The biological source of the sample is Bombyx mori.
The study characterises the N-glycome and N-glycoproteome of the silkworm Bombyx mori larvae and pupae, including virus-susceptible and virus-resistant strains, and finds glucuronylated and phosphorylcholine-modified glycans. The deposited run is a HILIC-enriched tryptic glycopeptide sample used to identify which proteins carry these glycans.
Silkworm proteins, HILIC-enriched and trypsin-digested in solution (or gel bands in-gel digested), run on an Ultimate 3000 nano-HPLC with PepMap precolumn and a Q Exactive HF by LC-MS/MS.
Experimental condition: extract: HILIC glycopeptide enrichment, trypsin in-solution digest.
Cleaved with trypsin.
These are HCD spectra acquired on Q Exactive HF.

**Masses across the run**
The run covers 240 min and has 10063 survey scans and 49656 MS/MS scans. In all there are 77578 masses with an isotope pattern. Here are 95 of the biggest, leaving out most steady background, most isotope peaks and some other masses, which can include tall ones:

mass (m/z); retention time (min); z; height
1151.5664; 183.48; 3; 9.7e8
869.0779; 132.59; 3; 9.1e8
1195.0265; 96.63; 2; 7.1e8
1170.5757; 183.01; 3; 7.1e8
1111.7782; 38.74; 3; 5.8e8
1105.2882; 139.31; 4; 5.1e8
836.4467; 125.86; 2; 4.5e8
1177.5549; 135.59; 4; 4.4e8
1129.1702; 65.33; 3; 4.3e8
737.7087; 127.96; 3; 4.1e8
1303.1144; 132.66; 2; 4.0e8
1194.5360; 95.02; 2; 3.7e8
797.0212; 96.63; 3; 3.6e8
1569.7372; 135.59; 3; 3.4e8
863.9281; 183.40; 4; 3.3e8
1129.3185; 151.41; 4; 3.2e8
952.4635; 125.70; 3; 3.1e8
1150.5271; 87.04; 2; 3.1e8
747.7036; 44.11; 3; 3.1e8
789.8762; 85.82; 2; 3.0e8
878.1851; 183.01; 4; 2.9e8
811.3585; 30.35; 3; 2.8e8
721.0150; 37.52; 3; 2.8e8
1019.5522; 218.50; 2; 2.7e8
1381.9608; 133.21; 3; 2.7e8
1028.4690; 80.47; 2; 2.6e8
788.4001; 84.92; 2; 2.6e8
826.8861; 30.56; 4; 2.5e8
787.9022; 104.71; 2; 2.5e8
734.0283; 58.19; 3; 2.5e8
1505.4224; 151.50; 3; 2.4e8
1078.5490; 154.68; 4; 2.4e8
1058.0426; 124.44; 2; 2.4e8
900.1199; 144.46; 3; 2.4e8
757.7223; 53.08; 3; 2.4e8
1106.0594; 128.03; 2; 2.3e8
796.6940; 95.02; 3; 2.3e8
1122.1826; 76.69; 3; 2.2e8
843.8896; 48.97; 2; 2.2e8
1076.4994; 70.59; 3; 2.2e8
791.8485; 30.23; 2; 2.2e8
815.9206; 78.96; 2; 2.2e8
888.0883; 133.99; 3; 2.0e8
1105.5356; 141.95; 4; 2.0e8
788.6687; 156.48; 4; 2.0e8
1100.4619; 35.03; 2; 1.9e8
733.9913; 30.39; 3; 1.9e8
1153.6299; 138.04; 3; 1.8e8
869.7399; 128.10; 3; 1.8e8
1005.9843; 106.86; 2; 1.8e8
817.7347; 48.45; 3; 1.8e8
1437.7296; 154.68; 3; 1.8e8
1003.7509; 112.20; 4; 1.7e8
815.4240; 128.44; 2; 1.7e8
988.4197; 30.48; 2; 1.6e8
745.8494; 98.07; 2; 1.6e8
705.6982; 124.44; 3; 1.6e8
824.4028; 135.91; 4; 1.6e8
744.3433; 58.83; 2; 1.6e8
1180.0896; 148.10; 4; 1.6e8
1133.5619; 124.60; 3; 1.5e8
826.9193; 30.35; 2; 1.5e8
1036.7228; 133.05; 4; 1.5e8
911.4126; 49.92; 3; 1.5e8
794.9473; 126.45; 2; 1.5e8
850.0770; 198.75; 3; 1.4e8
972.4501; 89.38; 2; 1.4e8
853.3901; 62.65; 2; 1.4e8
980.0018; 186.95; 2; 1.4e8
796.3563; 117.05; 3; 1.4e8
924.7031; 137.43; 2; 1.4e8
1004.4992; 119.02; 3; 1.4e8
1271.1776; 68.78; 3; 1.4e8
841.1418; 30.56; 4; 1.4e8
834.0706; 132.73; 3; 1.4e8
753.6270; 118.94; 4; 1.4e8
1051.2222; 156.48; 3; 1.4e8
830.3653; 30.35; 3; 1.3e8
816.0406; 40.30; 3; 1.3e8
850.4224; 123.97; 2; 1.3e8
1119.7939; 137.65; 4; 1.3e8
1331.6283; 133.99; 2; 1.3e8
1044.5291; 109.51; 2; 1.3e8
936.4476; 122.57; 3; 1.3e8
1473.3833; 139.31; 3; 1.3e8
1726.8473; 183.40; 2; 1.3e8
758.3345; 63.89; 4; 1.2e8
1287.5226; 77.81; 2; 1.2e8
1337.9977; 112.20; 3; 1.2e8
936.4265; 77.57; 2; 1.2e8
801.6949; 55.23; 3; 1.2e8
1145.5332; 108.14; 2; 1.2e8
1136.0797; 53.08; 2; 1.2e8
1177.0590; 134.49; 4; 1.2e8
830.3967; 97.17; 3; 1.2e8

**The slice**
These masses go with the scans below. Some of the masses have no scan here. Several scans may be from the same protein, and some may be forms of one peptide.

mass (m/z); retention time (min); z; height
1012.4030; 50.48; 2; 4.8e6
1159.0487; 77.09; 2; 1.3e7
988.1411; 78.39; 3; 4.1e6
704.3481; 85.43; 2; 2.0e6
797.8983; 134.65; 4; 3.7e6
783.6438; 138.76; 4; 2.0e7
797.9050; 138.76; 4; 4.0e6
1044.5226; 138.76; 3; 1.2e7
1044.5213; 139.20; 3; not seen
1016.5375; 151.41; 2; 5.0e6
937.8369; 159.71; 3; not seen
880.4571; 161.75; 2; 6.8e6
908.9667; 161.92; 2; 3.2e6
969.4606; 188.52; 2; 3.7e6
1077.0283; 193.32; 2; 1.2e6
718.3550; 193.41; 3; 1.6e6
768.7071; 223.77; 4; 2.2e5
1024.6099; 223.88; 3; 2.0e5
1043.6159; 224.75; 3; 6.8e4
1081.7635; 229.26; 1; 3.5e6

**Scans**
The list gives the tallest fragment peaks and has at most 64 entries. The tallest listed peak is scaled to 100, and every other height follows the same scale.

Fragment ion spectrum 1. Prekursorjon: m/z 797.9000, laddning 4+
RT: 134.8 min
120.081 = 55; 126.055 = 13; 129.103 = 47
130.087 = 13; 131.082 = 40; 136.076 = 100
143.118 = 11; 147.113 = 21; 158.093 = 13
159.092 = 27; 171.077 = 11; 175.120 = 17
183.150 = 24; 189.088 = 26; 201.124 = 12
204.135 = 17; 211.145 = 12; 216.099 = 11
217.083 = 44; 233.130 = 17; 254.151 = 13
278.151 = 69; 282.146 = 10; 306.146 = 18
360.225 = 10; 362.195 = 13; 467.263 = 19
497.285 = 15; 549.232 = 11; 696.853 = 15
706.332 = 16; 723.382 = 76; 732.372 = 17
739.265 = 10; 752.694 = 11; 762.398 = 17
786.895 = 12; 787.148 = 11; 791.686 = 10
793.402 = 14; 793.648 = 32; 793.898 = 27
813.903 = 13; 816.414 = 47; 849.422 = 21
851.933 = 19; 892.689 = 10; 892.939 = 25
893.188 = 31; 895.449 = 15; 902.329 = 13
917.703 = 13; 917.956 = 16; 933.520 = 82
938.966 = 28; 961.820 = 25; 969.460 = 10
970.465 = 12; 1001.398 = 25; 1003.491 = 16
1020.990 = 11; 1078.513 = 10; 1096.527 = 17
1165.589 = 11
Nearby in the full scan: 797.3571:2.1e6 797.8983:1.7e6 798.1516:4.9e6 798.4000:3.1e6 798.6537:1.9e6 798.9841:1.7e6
Peak assignments: no assignments
Putative peptide: unidentified

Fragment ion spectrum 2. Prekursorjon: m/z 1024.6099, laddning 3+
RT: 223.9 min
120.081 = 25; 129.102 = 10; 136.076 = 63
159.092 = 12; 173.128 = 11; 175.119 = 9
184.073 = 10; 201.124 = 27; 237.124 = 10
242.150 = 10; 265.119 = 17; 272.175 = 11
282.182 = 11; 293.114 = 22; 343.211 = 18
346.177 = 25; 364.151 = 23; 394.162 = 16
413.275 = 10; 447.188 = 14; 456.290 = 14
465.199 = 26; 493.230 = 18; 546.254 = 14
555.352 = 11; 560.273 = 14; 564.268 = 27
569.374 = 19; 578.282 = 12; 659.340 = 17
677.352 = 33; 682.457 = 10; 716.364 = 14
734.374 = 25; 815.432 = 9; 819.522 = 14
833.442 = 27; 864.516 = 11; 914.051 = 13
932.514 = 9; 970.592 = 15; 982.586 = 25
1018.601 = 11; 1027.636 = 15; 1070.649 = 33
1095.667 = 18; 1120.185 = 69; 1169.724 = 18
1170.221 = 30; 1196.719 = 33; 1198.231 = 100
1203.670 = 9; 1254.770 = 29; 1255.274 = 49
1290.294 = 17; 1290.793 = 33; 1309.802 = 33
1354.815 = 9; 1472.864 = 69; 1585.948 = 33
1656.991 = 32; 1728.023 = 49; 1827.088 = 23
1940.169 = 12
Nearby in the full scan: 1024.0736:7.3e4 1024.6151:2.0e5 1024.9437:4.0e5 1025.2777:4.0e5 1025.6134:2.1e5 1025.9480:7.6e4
Peak assignments: imm. Y = 136.076, a2+ = 173.128, y1+ = 175.119, b2+ = 201.124, internal TY-CO = 237.124, internal ALG = 242.150, internal TY = 265.119, y2+ = 272.175, internal LAP = 282.182, internal YE = 293.114, y3+ = 343.211, b3-H2O+ = 346.177, internal YEA = 364.151, internal TYE = 394.162, internal VSLL = 413.275, y4+ = 456.290, internal TYEA = 465.199, b4+ = 493.230, b5-H2O+ = 546.254, b5+ = 564.268, y5+ = 569.374, b6-H2O+ = 659.340, b6+ = 677.352, y6+ = 682.457, b7-H2O+ = 716.364, b7+ = 734.374, b8-H2O+ = 815.432, y7+ = 819.522, b8+ = 833.442, y15++ = 864.516, y16++ = 914.051, b9+ = 932.514, y17++ = 970.592, y8+ = 982.586, p-H2O+++ = 1018.601, y19++ = 1070.649, y9+ = 1095.667, y20++ = 1120.185, y21++ = 1169.724, y21++ isotope = 1170.221, y10+ = 1196.719, y22++ = 1198.231, y23++ = 1254.770, y23++ isotope = 1255.274, y24++ = 1290.294, y24++ isotope = 1290.793, y11+ = 1309.802, y25++ = 1354.815, y12+ = 1472.864, y13+ = 1585.948, y14+ = 1656.991, y15+ = 1728.023, y16+ = 1827.088, y17+ = 1940.169
Putative peptide: VTYEALGVVSLLVAAIYLTLYHLLLAPR
Confidence: firm
Alternatives: n/a

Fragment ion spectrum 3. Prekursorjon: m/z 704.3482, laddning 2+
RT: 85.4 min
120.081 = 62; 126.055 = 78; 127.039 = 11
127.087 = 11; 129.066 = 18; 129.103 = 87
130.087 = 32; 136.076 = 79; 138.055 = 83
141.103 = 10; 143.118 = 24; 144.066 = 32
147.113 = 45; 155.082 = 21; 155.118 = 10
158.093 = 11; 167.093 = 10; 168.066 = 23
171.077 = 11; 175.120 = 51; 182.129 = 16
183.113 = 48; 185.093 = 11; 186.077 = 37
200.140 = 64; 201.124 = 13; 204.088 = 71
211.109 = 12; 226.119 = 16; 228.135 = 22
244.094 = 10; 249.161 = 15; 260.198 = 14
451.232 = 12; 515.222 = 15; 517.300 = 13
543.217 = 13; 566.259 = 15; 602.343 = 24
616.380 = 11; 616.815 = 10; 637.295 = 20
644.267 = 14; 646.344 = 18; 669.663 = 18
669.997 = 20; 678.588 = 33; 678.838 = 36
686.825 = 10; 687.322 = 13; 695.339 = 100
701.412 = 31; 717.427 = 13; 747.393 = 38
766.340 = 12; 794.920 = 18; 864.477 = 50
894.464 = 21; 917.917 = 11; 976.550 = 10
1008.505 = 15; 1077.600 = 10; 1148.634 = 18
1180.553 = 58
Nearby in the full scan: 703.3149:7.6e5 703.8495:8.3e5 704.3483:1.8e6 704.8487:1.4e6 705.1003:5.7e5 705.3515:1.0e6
Peak assignments: imm. F = 120.081, y1-H2O+ = 129.103, y1-NH3+ = 130.087, y1+ = 147.113, a2+ = 200.140, b2-NH3+ = 211.109, b2+ = 228.135, y2+ = 260.198, y4+ = 517.300, b6-NH3+ = 644.267, y5+ = 646.344, p-H2O++ = 695.339, y6+ = 747.393, y7+ = 894.464, y8+ = 1008.505, y10+ = 1180.553
Putative peptide: QVGDNFTEEQLK
Confidence: firm
Alternatives: n/a

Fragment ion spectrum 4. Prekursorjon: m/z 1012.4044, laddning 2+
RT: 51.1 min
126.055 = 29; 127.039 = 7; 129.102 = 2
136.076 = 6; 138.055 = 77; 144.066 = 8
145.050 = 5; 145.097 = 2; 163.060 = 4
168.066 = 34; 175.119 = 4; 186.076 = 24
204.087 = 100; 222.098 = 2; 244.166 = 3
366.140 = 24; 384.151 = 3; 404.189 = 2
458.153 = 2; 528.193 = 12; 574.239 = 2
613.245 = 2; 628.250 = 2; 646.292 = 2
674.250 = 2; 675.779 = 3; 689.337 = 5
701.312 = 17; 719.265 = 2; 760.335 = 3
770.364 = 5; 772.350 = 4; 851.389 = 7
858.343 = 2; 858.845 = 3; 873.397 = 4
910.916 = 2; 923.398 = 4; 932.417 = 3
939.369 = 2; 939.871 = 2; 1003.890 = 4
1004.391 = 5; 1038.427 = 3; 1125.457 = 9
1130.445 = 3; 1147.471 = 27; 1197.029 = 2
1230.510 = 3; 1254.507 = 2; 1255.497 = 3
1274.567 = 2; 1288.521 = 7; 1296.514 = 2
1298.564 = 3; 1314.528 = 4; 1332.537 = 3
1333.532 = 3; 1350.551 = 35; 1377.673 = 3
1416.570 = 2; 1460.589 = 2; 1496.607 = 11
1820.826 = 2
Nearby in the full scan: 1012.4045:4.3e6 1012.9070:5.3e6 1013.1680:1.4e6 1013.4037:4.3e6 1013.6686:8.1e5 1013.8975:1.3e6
Peak assignments: imm. Y = 136.076, y1+ = 175.119, y3+ = 404.189, y5+ = 646.292, b6-NH3+ = 719.265, y6+ = 760.335, y7+ = 923.398, p-NH3++ = 1003.890, p-NH3++ isotope = 1004.391, y8+ = 1038.427, y9+ = 1125.457, y10+ = 1288.521, y11+ = 1416.570
Putative peptide: TDYNNQYSDYNNQNDR
Confidence: good
Alternatives: n/a

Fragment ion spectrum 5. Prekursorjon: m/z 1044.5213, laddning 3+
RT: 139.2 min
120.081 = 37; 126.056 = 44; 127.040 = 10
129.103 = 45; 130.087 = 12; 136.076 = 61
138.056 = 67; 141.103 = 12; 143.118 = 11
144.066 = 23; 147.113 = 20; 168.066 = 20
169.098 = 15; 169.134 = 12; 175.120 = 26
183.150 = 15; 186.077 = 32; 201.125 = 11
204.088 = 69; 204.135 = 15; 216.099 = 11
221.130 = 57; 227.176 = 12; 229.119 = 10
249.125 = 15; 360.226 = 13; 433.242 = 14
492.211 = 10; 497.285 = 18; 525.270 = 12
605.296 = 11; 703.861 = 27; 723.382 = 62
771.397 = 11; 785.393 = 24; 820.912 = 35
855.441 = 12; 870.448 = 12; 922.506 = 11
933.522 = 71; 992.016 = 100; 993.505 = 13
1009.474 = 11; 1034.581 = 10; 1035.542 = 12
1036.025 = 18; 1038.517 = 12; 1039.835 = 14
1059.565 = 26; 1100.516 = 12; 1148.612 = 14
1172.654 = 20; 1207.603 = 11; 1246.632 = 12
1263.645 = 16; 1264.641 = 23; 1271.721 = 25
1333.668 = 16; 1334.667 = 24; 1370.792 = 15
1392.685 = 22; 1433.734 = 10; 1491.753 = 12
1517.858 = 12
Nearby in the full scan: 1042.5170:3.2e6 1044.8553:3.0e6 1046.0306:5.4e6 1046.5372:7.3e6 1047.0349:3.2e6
Peak assignments: imm. F = 120.081, y1-H2O+ = 129.103, y1-NH3+ = 130.087, imm. Y = 136.076, y1+ = 147.113, internal ID-CO = 201.125, y2+ = 204.135, internal NT = 216.099, a2+ = 221.130, internal II = 227.176, internal ID = 229.119, b2+ = 249.125, y4+ = 360.226, b5+ = 492.211, y5+ = 497.285, b6+ = 605.296, b13++ = 703.861, y7+ = 723.382, b14++ = 785.393, b15++ = 820.912, b8+ = 855.441, b16++ = 870.448, y9+ = 933.522, p-H2O+++ = 1038.517, y11+ = 1148.612, y22++ = 1207.603, y12+ = 1263.645, y12+ isotope = 1264.641, y13+ = 1392.685, y14+ = 1491.753
Putative peptide: TFGDAIIHVSHIDYAVEDNTPLPEHGVGK
Confidence: firm
Alternatives: n/a

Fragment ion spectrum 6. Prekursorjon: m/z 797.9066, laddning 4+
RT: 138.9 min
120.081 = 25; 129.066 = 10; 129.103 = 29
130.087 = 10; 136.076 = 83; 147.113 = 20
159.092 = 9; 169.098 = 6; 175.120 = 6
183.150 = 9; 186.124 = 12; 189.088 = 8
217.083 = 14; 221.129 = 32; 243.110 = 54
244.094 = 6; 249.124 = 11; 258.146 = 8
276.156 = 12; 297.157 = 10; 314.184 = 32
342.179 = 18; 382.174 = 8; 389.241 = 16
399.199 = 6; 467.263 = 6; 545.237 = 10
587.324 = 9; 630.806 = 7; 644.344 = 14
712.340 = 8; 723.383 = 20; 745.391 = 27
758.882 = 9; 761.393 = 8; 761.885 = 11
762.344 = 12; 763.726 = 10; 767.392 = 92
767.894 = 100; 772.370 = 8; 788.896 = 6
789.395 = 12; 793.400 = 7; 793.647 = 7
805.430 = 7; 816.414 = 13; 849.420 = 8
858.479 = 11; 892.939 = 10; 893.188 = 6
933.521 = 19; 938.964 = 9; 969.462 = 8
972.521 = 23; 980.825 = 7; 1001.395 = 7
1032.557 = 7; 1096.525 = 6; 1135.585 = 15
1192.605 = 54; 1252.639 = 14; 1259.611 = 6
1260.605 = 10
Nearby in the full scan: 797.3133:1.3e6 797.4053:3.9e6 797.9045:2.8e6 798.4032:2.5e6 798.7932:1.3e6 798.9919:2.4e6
Peak assignments: imm. F = 120.081, y1-H2O+ = 129.103, y1-NH3+ = 130.087, imm. Y = 136.076, y1+ = 147.113, y2-H2O+ = 186.124, a2+ = 221.129, internal GDA = 244.094, b2+ = 249.124, y9++ = 467.263, y7+ = 723.383, p-H2O++++ = 793.400, p-NH3++++ = 793.647, b15++ = 849.420, y9+ = 933.521, y27+++ = 980.825
Putative peptide: TFGDAIIH(cam)VSHIDYAVEDNTPLPEHGVGK
Confidence: speculative
Alternatives: TFGDAIIHVSH(cam)IDYAVEDNTPLPEHGVGK (speculative)
Positional isomers that this scan does not fully resolve.

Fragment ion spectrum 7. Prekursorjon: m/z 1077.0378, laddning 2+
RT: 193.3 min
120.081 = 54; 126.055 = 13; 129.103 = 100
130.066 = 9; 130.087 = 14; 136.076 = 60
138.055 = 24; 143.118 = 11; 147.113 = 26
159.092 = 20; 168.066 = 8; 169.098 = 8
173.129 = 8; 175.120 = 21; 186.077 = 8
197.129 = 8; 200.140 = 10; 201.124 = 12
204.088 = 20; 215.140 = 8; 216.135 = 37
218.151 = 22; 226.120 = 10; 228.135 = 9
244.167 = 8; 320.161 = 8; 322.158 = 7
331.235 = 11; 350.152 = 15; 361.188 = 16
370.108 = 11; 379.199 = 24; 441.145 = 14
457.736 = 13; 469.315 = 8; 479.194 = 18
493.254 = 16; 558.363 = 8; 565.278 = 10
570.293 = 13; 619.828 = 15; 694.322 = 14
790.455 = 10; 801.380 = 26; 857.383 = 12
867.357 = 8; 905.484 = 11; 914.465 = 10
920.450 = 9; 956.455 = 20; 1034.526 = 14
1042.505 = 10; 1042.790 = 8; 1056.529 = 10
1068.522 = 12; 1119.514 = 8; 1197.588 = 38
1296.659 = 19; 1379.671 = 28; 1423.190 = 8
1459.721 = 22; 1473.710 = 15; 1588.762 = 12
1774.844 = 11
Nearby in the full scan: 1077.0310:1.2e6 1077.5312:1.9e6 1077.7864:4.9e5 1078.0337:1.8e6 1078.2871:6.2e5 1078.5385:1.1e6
Peak assignments: y1-H2O+ = 129.103, y1-NH3+ = 130.087, imm. Y = 136.076, y1+ = 147.113, imm. W = 159.092, y2-H2O+ = 200.140, y2-NH3+ = 201.124, b2+ = 216.135, y2+ = 218.151, internal NL = 228.135, internal YW-CO = 322.158, y3+ = 331.235, internal YW = 350.152, b3-H2O+ = 361.188, b3+ = 379.199, internal YWE = 479.194, y5+ = 558.363, b4+ = 565.278, b5+ = 694.322, y7+ = 790.455, b6+ = 857.383, y8+ = 905.484, b7+ = 956.455, y9+ = 1034.526, b8+ = 1119.514, y10+ = 1197.588, y11+ = 1296.659, y12+ = 1459.721, y13+ = 1588.762, y14+ = 1774.844
Putative peptide: SKYWEYVYEDTMNLIAK
Confidence: firm
Alternatives: n/a

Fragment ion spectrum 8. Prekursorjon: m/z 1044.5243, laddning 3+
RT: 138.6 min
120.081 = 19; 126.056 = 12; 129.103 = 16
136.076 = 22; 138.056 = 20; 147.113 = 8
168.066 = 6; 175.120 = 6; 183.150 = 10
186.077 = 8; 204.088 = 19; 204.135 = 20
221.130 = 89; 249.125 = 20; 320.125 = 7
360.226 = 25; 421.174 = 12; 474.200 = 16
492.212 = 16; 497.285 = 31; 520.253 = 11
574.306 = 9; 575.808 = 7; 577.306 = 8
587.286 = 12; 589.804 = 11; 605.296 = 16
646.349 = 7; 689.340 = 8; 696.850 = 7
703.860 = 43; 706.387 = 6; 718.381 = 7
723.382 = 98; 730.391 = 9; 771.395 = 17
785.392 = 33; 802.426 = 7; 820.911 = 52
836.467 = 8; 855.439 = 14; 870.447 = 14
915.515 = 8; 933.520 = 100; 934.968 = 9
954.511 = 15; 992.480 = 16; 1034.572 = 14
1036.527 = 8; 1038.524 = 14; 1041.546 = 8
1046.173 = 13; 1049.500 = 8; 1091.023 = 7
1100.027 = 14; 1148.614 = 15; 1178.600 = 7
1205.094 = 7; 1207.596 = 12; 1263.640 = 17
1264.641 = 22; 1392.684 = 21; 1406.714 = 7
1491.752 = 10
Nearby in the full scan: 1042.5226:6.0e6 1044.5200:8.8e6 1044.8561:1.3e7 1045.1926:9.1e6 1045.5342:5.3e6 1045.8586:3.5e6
Same precursor as scan 5. Recurring here: that scan's y5+, y7+, y9+, y11+, y12+, y13+, y14+ and y22++.
Peak assignments: imm. F = 120.081, y1-H2O+ = 129.103, imm. Y = 136.076, y1+ = 147.113, y2+ = 204.135, a2+ = 221.130, b2+ = 249.125, internal FGD = 320.125, y4+ = 360.226, b4+ = 421.174, b5-H2O+ = 474.200, b5+ = 492.212, y5+ = 497.285, internal PEHGV = 520.253, internal PLPEH = 574.306, b6-H2O+ = 587.286, b11++ = 589.804, b6+ = 605.296, b12++ = 646.349, y13++ = 696.850, b13++ = 703.860, b7+ = 718.381, y7+ = 723.382, b14++ = 785.392, b15++ = 820.911, y8+ = 836.467, b8+ = 855.439, b16++ = 870.447, y9-H2O+ = 915.515, y9+ = 933.520, b17++ = 934.968, b9+ = 954.511, b18++ = 992.480, y10+ = 1034.572, p-H2O+++ = 1038.524, b10+ = 1041.546, b19++ = 1049.500, b20-H2O++ = 1091.023, b20++ = 1100.027, y11+ = 1148.614, b11+ = 1178.600, b22++ = 1205.094, y22++ = 1207.596, y12+ = 1263.640, y12+ isotope = 1264.641, y13+ = 1392.684, b13+ = 1406.714, y14+ = 1491.752
Putative peptide: TFGDAIIHVSHIDYAVEDNTPLPEHGVGK
Confidence: firm
Alternatives: n/a

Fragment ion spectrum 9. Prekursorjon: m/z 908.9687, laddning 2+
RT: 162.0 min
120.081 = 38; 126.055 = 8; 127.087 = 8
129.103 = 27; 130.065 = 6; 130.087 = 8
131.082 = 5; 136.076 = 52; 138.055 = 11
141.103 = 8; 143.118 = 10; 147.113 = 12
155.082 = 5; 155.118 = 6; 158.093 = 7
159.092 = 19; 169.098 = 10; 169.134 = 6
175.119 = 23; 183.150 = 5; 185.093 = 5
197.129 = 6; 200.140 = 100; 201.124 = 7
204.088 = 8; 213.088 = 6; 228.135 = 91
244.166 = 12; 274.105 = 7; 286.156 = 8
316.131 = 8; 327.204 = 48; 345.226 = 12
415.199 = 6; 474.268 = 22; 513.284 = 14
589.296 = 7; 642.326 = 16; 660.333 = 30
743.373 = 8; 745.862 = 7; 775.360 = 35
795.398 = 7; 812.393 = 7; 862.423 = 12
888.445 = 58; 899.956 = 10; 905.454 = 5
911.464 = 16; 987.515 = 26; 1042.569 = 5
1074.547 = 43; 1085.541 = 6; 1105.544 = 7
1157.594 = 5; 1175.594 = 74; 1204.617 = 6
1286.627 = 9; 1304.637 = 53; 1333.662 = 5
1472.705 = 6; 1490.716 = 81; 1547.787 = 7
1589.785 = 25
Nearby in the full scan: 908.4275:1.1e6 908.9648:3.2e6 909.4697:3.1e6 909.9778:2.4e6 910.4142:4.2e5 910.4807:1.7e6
Peak assignments: y1-NH3+ = 158.093, imm. W = 159.092, y1+ = 175.119, a2+ = 200.140, b2+ = 228.135, internal VW = 286.156, internal WE = 316.131, b3+ = 327.204, y3+ = 345.226, internal VWE = 415.199, y4+ = 474.268, b4+ = 513.284, y5+ = 589.296, b5+ = 642.326, y6+ = 660.333, b6+ = 743.373, y13++ = 745.862, y7+ = 775.360, y14++ = 795.398, b7-H2O+ = 812.393, y8+ = 888.445, p-H2O++ = 899.956, b8-H2O+ = 911.464, y9+ = 987.515, b9+ = 1042.569, y10+ = 1074.547, b10+ = 1157.594, y11+ = 1175.594, y12-H2O+ = 1286.627, y12+ = 1304.637, b13+ = 1472.705, y13+ = 1490.716, y14+ = 1589.785
Putative peptide: (cam)-GLVWETSVLDADEGIR
Confidence: fair
Alternatives: n/a

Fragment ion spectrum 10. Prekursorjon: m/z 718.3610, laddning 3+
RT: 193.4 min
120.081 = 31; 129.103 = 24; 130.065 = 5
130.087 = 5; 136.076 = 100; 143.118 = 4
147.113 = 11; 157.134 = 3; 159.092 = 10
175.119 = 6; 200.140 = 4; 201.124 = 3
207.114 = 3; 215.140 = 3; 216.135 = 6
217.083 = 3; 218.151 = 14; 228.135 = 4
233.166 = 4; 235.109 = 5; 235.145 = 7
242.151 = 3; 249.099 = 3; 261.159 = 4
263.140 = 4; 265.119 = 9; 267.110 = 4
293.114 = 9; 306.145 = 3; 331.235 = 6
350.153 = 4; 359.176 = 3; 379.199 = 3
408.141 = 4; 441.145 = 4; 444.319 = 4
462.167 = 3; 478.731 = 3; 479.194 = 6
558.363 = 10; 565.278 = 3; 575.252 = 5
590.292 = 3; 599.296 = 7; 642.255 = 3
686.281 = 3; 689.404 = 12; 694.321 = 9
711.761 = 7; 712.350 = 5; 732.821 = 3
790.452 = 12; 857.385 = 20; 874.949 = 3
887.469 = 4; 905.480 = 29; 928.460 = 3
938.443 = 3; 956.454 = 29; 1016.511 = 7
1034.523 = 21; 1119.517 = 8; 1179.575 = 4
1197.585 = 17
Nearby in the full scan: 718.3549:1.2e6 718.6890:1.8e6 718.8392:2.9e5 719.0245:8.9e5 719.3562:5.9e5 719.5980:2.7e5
Same neutral mass as scan 7, in a different charge state and at about the same time. Shared peaks include that scan's y1+, y2+, y3+, y5+, y7+, y8+, y9+ and y10+.
Peak assignments: y1-H2O+ = 129.103, y1-NH3+ = 130.087, imm. Y = 136.076, y1+ = 147.113, imm. W = 159.092, y2-H2O+ = 200.140, y2-NH3+ = 201.124, b2+ = 216.135, internal DT = 217.083, y2+ = 218.151, internal NL = 228.135, internal YV-CO = 235.145, internal YV = 263.140, internal EY-CO = 265.119, internal EY = 293.114, y3+ = 331.235, internal YW = 350.153, internal MNL = 359.176, b3+ = 379.199, internal YED = 408.141, y4+ = 444.319, internal DTMN = 462.167, b7++ = 478.731, internal YWE = 479.194, y5+ = 558.363, b4+ = 565.278, y10-H2O++ = 590.292, y10++ = 599.296, internal YWEY = 642.255, y6+ = 689.404, b5+ = 694.321, p-H2O+++ = 712.350, b11++ = 732.821, y7+ = 790.452, b6+ = 857.385, y8-H2O+ = 887.469, y8+ = 905.480, a7+ = 928.460, b7-H2O+ = 938.443, b7+ = 956.454, y9-H2O+ = 1016.511, y9+ = 1034.523, b8+ = 1119.517, y10-H2O+ = 1179.575, y10+ = 1197.585
Putative peptide: SKYWEYVYEDTMNLIAK
Confidence: firm
Alternatives: n/a

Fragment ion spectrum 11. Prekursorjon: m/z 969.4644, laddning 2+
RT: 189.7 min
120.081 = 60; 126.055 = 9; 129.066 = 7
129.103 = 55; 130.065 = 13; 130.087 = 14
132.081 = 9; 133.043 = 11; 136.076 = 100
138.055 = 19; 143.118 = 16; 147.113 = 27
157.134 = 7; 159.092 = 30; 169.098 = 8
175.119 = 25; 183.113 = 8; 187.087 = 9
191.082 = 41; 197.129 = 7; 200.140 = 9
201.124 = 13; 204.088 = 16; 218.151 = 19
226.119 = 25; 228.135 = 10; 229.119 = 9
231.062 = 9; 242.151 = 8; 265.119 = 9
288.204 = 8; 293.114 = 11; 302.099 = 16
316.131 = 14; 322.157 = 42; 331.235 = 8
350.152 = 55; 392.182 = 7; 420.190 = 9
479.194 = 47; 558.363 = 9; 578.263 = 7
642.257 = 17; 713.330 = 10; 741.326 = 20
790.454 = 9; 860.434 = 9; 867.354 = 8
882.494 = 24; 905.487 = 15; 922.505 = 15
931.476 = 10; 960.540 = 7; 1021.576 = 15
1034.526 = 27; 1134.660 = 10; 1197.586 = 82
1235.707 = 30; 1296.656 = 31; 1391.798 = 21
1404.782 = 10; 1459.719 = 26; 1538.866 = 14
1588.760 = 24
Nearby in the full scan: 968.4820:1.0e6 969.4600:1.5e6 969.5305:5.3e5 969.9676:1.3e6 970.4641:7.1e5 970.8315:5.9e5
Against scan 7, this peptide measures about 215.15 Da lighter. The peaks in common include that scan's y5+, y7+, y8+, y9+, y10+, y11+, y12+ and y13+. Moved by the same mass: scan 7's b7+ to 741.326 (b5+ here).
Peak assignments: y1-H2O+ = 129.103, y1-NH3+ = 130.087, imm. Y = 136.076, y1+ = 147.113, imm. W = 159.092, y2-H2O+ = 200.140, y2-NH3+ = 201.124, y2+ = 218.151, internal NL = 228.135, internal EY-CO = 265.119, internal EY = 293.114, internal WE = 316.131, a2+ = 322.157, y3+ = 331.235, b2+ = 350.152, internal EYV = 392.182, b3+ = 479.194, y5+ = 558.363, internal WEYV = 578.263, b4+ = 642.257, a5+ = 713.330, b5+ = 741.326, y7+ = 790.454, y8+ = 905.487, y9+ = 1034.526, y10+ = 1197.586, y11+ = 1296.656, y12+ = 1459.719, y13+ = 1588.760
Putative peptide: YWEYVYEDTMNLIAK
Confidence: firm
Alternatives: n/a

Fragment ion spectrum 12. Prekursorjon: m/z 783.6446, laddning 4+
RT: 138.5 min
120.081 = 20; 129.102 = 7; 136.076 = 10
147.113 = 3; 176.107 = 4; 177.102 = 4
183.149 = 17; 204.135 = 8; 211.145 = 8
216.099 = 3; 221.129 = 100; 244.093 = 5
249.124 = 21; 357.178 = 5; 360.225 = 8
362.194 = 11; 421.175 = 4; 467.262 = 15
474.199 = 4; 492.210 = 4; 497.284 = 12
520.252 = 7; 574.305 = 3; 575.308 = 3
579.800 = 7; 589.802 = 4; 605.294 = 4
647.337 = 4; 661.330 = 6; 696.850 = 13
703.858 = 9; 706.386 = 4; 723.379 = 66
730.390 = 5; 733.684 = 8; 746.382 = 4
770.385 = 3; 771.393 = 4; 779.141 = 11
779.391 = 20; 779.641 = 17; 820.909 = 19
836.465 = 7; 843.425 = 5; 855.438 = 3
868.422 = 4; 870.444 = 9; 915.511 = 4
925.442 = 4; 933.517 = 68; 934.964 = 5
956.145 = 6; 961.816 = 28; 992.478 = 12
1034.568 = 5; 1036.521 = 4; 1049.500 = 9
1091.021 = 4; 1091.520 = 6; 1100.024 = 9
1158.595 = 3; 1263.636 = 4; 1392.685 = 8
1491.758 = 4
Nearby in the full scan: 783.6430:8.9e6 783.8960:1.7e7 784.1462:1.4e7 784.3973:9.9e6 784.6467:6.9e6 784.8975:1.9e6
The same neutral mass as scan 8, at another charge and at about the same time. Recurring here: that scan's y7+, y8+, y9+, y10+, y12+, y13+, y13++ and y14+.
Peak assignments: imm. F = 120.081, y1-H2O+ = 129.102, imm. Y = 136.076, y1+ = 147.113, internal PL-CO = 183.149, y2+ = 204.135, internal PL = 211.145, internal NT = 216.099, a2+ = 221.129, internal GDA = 244.093, b2+ = 249.124, internal GDAI = 357.178, y4+ = 360.225, y7++ = 362.194, b4+ = 421.175, y9++ = 467.262, b5-H2O+ = 474.199, b5+ = 492.210, y5+ = 497.284, internal PEHGV = 520.252, b11++ = 589.802, b6+ = 605.294, y13++ = 696.850, b13++ = 703.858, y7+ = 723.379, b20+++ = 733.684, y14++ = 746.382, p-H2O++++ = 779.141, p-NH3++++ = 779.391, p-NH3++++ isotope = 779.641, b15++ = 820.909, y8+ = 836.465, b8+ = 855.438, b16++ = 870.444, y9-H2O+ = 915.511, y9+ = 933.517, b17++ = 934.964, y27+++ = 961.816, b18++ = 992.478, y10+ = 1034.568, b19++ = 1049.500, b20-H2O++ = 1091.021, b20-NH3++ = 1091.520, b20++ = 1100.024, y12+ = 1263.636, y13+ = 1392.685, y14+ = 1491.758
Putative peptide: TFGDAIIHVSHIDYAVEDNTPLPEHGVGK
Confidence: firm
Alternatives: n/a

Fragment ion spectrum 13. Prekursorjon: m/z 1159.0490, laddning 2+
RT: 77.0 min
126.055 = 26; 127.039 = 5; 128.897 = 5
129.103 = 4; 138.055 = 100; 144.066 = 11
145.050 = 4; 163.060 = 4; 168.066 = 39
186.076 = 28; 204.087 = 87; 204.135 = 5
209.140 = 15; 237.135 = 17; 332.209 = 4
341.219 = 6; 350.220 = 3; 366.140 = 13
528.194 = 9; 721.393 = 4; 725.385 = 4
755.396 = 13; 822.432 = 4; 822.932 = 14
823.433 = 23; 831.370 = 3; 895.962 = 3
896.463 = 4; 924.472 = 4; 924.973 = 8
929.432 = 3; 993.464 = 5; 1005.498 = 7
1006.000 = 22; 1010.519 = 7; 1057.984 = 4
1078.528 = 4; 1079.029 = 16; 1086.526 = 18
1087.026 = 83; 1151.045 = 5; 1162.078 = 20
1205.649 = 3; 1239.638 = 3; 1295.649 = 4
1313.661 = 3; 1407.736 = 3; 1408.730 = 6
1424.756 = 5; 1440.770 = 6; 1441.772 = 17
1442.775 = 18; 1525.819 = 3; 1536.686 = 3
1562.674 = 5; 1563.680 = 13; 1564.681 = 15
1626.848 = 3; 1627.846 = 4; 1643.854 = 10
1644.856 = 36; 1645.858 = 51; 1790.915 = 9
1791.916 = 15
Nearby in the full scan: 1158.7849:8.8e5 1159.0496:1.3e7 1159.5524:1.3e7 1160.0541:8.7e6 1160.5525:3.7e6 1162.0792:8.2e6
Peak assignments: y1-H2O+ = 129.103, oxonium HexNAc fragment = 138.055, oxonium HexNAc fragment = 144.066, oxonium HexNAc-2H2O = 168.066, oxonium HexNAc-H2O = 186.076, oxonium HexNAc = 204.087, y2+ = 204.135, a2+ = 209.140, b2+ = 237.135, b3-H2O+ = 332.209, b3+ = 350.220, oxonium HexHexNAc = 366.140, oxonium Hex2HexNAc = 528.194, Y1++ = 822.432, Y0+ = 1440.770, Y1+ = 1643.854
Putative peptide: HVLTLTNVTEEGK carrying about 876 Da of N-glycan of unsettled composition
Confidence: good
Alternatives: n/a

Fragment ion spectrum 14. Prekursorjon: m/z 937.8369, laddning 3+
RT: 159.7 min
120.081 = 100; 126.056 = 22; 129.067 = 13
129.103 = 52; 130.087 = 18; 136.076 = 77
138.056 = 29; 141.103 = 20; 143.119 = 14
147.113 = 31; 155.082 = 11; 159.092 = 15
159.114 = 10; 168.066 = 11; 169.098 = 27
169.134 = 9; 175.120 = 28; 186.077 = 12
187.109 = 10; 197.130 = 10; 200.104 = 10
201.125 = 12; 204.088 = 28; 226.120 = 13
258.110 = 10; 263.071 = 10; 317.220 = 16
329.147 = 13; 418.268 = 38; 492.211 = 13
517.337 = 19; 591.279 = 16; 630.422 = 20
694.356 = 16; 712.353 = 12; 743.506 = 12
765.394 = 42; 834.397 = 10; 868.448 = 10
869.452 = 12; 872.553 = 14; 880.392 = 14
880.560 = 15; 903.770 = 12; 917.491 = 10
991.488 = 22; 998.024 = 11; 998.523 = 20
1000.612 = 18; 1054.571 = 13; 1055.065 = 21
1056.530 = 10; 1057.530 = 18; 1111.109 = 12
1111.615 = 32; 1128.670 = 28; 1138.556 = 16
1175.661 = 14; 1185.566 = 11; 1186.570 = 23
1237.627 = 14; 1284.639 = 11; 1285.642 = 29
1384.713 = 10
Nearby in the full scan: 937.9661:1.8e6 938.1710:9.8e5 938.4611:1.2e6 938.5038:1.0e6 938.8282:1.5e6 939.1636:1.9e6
Peak assignments: no assignments
Putative peptide: unknown
Several fragments fit a peptide of similar m/z: AGAEYVVESTGVFTTTDK (2+, m/z 937.96): b2+ = 129.067, y1+ = 147.113, b3+ = 200.104, b4+ = 329.147, b5+ = 492.211, b6+ = 591.279, y6+ = 712.353, y11+ = 1185.566, y12+ = 1284.639

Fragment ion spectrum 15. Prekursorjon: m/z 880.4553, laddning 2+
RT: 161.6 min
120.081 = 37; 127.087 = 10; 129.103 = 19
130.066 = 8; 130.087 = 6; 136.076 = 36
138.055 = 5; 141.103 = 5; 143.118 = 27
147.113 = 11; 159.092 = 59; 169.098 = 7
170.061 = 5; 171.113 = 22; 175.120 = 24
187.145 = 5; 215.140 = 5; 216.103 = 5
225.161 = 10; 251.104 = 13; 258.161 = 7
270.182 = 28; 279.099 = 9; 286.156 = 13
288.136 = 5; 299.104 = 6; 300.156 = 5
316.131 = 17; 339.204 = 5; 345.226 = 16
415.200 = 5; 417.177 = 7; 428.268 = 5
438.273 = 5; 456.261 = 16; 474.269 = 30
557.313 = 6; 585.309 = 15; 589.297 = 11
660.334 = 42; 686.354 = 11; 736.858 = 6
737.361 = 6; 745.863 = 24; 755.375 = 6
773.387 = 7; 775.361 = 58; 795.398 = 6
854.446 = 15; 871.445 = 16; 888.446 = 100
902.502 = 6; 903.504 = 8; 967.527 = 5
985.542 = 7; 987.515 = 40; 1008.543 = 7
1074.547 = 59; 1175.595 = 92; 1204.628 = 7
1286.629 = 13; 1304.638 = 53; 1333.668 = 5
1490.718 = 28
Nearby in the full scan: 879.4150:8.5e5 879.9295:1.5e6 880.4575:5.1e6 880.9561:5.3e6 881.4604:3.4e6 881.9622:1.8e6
Peak assignments: a2+ = 143.118, imm. W = 159.092, b2+ = 171.113, y1+ = 175.120, internal VW-CO = 258.161, b3+ = 270.182, internal VW = 286.156, internal WE-CO = 288.136, internal LDA = 300.156, internal WE = 316.131, y3+ = 345.226, internal VWE = 415.200, internal WET = 417.177, a4+ = 428.268, b4+ = 456.261, y4+ = 474.269, a5+ = 557.313, b5+ = 585.309, y5+ = 589.297, y6+ = 660.334, b6+ = 686.354, y13-H2O++ = 736.858, y13-H2O++ isotope = 737.361, y13++ = 745.863, b7-H2O+ = 755.375, b7+ = 773.387, y7+ = 775.361, y14++ = 795.398, b8-H2O+ = 854.446, p-H2O++ = 871.445, y8+ = 888.446, b9-H2O+ = 967.527, b9+ = 985.542, y9+ = 987.515, y10+ = 1074.547, y11+ = 1175.595, b12+ = 1286.629, y12+ = 1304.638, y13+ = 1490.718
Putative peptide: GLVWETSVLDADEGIR
Confidence: firm
Alternatives: n/a

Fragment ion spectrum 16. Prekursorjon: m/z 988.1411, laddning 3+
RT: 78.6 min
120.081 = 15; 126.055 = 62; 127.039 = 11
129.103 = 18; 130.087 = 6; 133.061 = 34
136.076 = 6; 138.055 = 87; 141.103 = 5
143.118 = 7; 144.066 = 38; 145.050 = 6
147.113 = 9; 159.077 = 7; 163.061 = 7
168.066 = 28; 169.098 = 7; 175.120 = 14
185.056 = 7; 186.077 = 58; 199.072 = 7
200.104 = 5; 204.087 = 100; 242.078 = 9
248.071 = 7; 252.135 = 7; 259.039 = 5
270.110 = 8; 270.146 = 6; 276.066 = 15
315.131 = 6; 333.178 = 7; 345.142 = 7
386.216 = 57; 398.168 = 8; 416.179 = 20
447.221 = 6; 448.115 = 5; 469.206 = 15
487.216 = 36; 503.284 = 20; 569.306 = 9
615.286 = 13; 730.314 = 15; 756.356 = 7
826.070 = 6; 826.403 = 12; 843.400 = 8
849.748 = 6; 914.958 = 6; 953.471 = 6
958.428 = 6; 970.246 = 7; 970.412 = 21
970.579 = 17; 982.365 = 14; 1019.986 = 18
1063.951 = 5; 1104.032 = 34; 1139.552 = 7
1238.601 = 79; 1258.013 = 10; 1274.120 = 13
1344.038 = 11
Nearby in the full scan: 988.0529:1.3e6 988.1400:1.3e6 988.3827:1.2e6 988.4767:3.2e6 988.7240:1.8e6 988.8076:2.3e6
Peak assignments: imm. F = 120.081, y1-H2O+ = 129.103, y1-NH3+ = 130.087, y1+ = 147.113, b2-H2O+ = 199.072, internal AGA = 200.104, internal APT-H2O = 252.135, b3-H2O+ = 270.110, internal APT = 270.146, b4+ = 345.142, b5-H2O+ = 398.168, b5+ = 416.179, b6-H2O+ = 469.206, b6+ = 487.216, y5+ = 503.284, b9+ = 756.356, y20++ = 1019.986, y22++ = 1104.032, y23++ = 1139.552, y25++ = 1238.601, y26++ = 1274.120
Putative peptide: DTAGAAPTAPAPASTASNDTAEDFTKPSTAK
Confidence: good
Alternatives: n/a

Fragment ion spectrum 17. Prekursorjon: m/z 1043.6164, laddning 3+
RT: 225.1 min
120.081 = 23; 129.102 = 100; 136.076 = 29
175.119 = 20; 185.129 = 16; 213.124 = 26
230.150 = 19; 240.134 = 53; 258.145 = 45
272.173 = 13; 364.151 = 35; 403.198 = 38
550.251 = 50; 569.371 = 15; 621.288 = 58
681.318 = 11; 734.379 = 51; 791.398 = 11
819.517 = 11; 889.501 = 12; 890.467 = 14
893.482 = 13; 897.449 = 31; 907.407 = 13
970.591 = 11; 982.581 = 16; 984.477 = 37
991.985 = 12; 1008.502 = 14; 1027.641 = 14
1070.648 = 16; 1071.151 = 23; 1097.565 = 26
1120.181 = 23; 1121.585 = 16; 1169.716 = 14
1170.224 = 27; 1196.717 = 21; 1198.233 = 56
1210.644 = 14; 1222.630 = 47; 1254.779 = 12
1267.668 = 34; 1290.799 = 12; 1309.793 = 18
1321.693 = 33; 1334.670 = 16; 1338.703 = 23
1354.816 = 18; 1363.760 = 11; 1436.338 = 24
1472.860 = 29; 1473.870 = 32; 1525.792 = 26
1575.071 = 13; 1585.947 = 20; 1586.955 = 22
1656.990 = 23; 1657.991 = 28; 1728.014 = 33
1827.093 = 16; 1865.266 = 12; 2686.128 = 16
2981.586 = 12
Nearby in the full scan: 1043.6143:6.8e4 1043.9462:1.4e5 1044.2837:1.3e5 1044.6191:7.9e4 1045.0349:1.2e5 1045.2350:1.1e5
Against scan 2, the neutral mass is about 57.02 Da heavier. Recurring here: that scan's y16+, y17++, y19++, y20++, y21++, y22++, y23++ and y25++. Moved by the same mass: that scan's b2+ to 258.145, b4+ to 550.251, b5+ to 621.288, b6+ to 734.379, b7+ to 791.398.
Peak assignments: a1+ = 129.102, imm. Y = 136.076, y1+ = 175.119, internal AL = 185.129, a2+ = 230.150, b2-H2O+ = 240.134, b2+ = 258.145, y2+ = 272.173, internal YEA = 364.151, b3-H2O+ = 403.198, b4+ = 550.251, y5+ = 569.371, b5+ = 621.288, b6+ = 734.379, b7+ = 791.398, y7+ = 819.517, b8+ = 890.467, y17++ = 970.591, y8+ = 982.581, y19++ = 1070.648, y19++ isotope = 1071.151, y20++ = 1120.181, y21++ = 1169.716, y21++ isotope = 1170.224, y10+ = 1196.717, y22++ = 1198.233, y23++ = 1254.779, y11+ = 1309.793, y25++ = 1354.816, y26++ = 1436.338, b14+ = 1472.860, b14+ isotope = 1473.870, y13+ = 1585.947, y13+ isotope = 1586.955, b16+ = 1656.990, b16+ isotope = 1657.991, y15+ = 1728.014, y16+ = 1827.093
Putative peptide: (cam)-VTYEALGVVSLLVAAIYLTLYHLLLAPR
Confidence: fair
Alternatives: n/a

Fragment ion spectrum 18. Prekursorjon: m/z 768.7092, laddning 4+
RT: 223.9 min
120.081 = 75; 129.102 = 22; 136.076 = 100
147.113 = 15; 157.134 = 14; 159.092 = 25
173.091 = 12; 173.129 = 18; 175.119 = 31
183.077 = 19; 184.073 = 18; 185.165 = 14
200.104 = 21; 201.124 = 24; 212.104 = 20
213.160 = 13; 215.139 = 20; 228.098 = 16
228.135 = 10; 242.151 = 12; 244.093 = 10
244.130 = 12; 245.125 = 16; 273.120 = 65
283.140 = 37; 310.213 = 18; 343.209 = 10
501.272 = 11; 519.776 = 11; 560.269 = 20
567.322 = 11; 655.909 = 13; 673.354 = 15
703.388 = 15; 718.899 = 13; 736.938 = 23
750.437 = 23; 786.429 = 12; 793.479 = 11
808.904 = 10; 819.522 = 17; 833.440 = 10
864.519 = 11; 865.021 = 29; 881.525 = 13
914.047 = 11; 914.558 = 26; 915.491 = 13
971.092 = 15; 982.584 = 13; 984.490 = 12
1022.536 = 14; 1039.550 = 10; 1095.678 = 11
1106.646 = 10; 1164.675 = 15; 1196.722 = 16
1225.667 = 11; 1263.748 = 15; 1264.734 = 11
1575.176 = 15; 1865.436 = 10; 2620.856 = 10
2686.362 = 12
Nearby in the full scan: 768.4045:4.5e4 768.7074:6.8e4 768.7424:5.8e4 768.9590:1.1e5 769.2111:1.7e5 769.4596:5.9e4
Same neutral mass as scan 2, in a different charge state and at about the same time. The peaks in common include scan 2's y1+, y3+, y7+, y8+, y9+, y10+, y15++ and y16++.
Peak assignments: imm. Y = 136.076, a2+ = 173.129, y1+ = 175.119, b2+ = 201.124, internal ALG = 242.151, y3+ = 343.209, y12++ = 736.938, y13++ = 793.479, y7+ = 819.522, b8+ = 833.440, y15++ = 864.519, y16++ = 914.047, y8+ = 982.584, y9+ = 1095.678, y10+ = 1196.722
Putative peptide: VTYEALGVVSLLVAAIYLTLYHLLLAPR
Confidence: good
Alternatives: n/a

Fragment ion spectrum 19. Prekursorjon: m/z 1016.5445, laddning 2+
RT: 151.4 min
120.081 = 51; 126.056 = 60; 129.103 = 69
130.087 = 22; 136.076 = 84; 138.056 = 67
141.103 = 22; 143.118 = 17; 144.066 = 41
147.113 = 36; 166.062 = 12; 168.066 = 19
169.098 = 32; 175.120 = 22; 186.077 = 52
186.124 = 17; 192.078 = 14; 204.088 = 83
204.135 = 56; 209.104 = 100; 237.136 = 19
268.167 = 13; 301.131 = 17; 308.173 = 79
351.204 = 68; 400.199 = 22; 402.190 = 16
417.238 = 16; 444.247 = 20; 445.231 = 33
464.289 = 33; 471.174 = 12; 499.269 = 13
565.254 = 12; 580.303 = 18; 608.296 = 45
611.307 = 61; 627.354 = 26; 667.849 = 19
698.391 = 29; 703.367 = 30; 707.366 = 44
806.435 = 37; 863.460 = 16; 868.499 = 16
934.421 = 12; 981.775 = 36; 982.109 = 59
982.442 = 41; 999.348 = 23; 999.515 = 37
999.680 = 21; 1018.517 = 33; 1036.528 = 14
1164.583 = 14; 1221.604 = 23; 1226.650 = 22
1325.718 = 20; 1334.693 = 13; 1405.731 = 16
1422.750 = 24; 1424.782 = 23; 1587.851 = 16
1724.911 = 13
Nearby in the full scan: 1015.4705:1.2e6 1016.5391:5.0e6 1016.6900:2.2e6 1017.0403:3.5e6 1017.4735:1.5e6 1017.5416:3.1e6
Peak assignments: imm. F = 120.081, y1-H2O+ = 129.103, y1-NH3+ = 130.087, imm. Y = 136.076, y1+ = 147.113, y2-H2O+ = 186.124, y2+ = 204.135, b2+ = 209.104, internal HV = 237.136, internal HY = 301.131, b3+ = 308.173, y3+ = 351.204, internal VHY = 400.199, a4+ = 417.238, b4+ = 445.231, y4+ = 464.289, internal VHYV = 499.269, a5+ = 580.303, b5+ = 608.296, b11++ = 611.307, y5+ = 627.354, b12++ = 667.849, y6+ = 698.391, b13++ = 703.367, b6+ = 707.366, b7+ = 806.435, y8+ = 868.499, b9-H2O+ = 1018.517, b9+ = 1036.528, b10+ = 1164.583, b11+ = 1221.604, y11+ = 1226.650, y12+ = 1325.718, b12+ = 1334.693, b13+ = 1405.731, y13+ = 1424.782, y14+ = 1587.851, y15+ = 1724.911
Putative peptide: AHVHYVVTEQGIAYLFGK
Confidence: firm
Alternatives: n/a

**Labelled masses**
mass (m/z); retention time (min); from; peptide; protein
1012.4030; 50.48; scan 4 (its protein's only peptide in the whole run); TDYNNQYSDYNNQNDR; Peptidase S1 domain-containing protein (A0A8R2LZE2) (rests on one peptide)
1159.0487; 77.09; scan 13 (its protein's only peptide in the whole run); HVLTLTNVTEEGK, glycosylated (about 876 Da of glycan, composition uncertain); protein-tyrosine-phosphatase (A0A8R1WPE9) (rests on one peptide)
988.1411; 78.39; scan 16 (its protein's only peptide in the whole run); DTAGAAPTAPAPASTASNDTAEDFTKPSTAK; Hepatocyte growth factor-regulated tyrosine kinase substrate (A0A8R2HTY3) (rests on one peptide)
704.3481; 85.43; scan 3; QVGDNFTEEQLK; Citrate synthase (A0A8R1WJA5)
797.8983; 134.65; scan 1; unassigned; -
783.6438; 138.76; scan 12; TFGDAIIHVSHIDYAVEDNTPLPEHGVGK; Acetyl-CoA hydrolase (A0A8R2AN42)
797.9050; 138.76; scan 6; TFGDAIIH(cam)VSHIDYAVEDNTPLPEHGVGK (only a guess); Acetyl-CoA hydrolase (A0A8R2AN42), if the peptide is right
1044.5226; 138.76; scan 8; TFGDAIIHVSHIDYAVEDNTPLPEHGVGK; Acetyl-CoA hydrolase (A0A8R2AN42)
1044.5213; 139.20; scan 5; TFGDAIIHVSHIDYAVEDNTPLPEHGVGK; Acetyl-CoA hydrolase (A0A8R2AN42)
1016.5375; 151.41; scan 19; AHVHYVVTEQGIAYLFGK; Acetyl-CoA hydrolase (A0A8R2AN42)
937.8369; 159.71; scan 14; unassigned; -
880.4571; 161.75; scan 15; GLVWETSVLDADEGIR; Citrate synthase (A0A8R1WJA5)
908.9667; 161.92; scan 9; (cam)-GLVWETSVLDADEGIR (uncertain); Citrate synthase (A0A8R1WJA5), if the peptide is right
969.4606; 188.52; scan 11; YWEYVYEDTMNLIAK; Citrate synthase (A0A8R1WJA5)
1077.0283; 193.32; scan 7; SKYWEYVYEDTMNLIAK; Citrate synthase (A0A8R1WJA5)
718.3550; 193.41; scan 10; SKYWEYVYEDTMNLIAK; Citrate synthase (A0A8R1WJA5)
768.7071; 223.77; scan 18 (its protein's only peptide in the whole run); VTYEALGVVSLLVAAIYLTLYHLLLAPR; Major facilitator superfamily associated domain-containing protein (A0A8R2LZN8) (rests on one peptide)
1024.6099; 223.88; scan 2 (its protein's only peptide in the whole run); VTYEALGVVSLLVAAIYLTLYHLLLAPR; Major facilitator superfamily associated domain-containing protein (A0A8R2LZN8) (rests on one peptide)
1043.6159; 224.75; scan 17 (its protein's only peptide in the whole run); (cam)-VTYEALGVVSLLVAAIYLTLYHLLLAPR (uncertain); Major facilitator superfamily associated domain-containing protein (A0A8R2LZN8), if the peptide is right (rests on one peptide)
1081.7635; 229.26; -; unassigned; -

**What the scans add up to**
- Scans 3, 7, 10, 11 and 15: 4 peptides of Citrate synthase (101737646, A0A8R1WJA5). These scans cover residues 79-94, 194-210 and 320-331 of its 465 residues. Scan 9 may belong here too.
- Scans 5, 8, 12 and 19: 2 peptides of Acetyl-CoA hydrolase (A0A8R2AN42). These scans cover residues 203-231 and 427-444 of its 479 residues. Scan 6 may belong here too.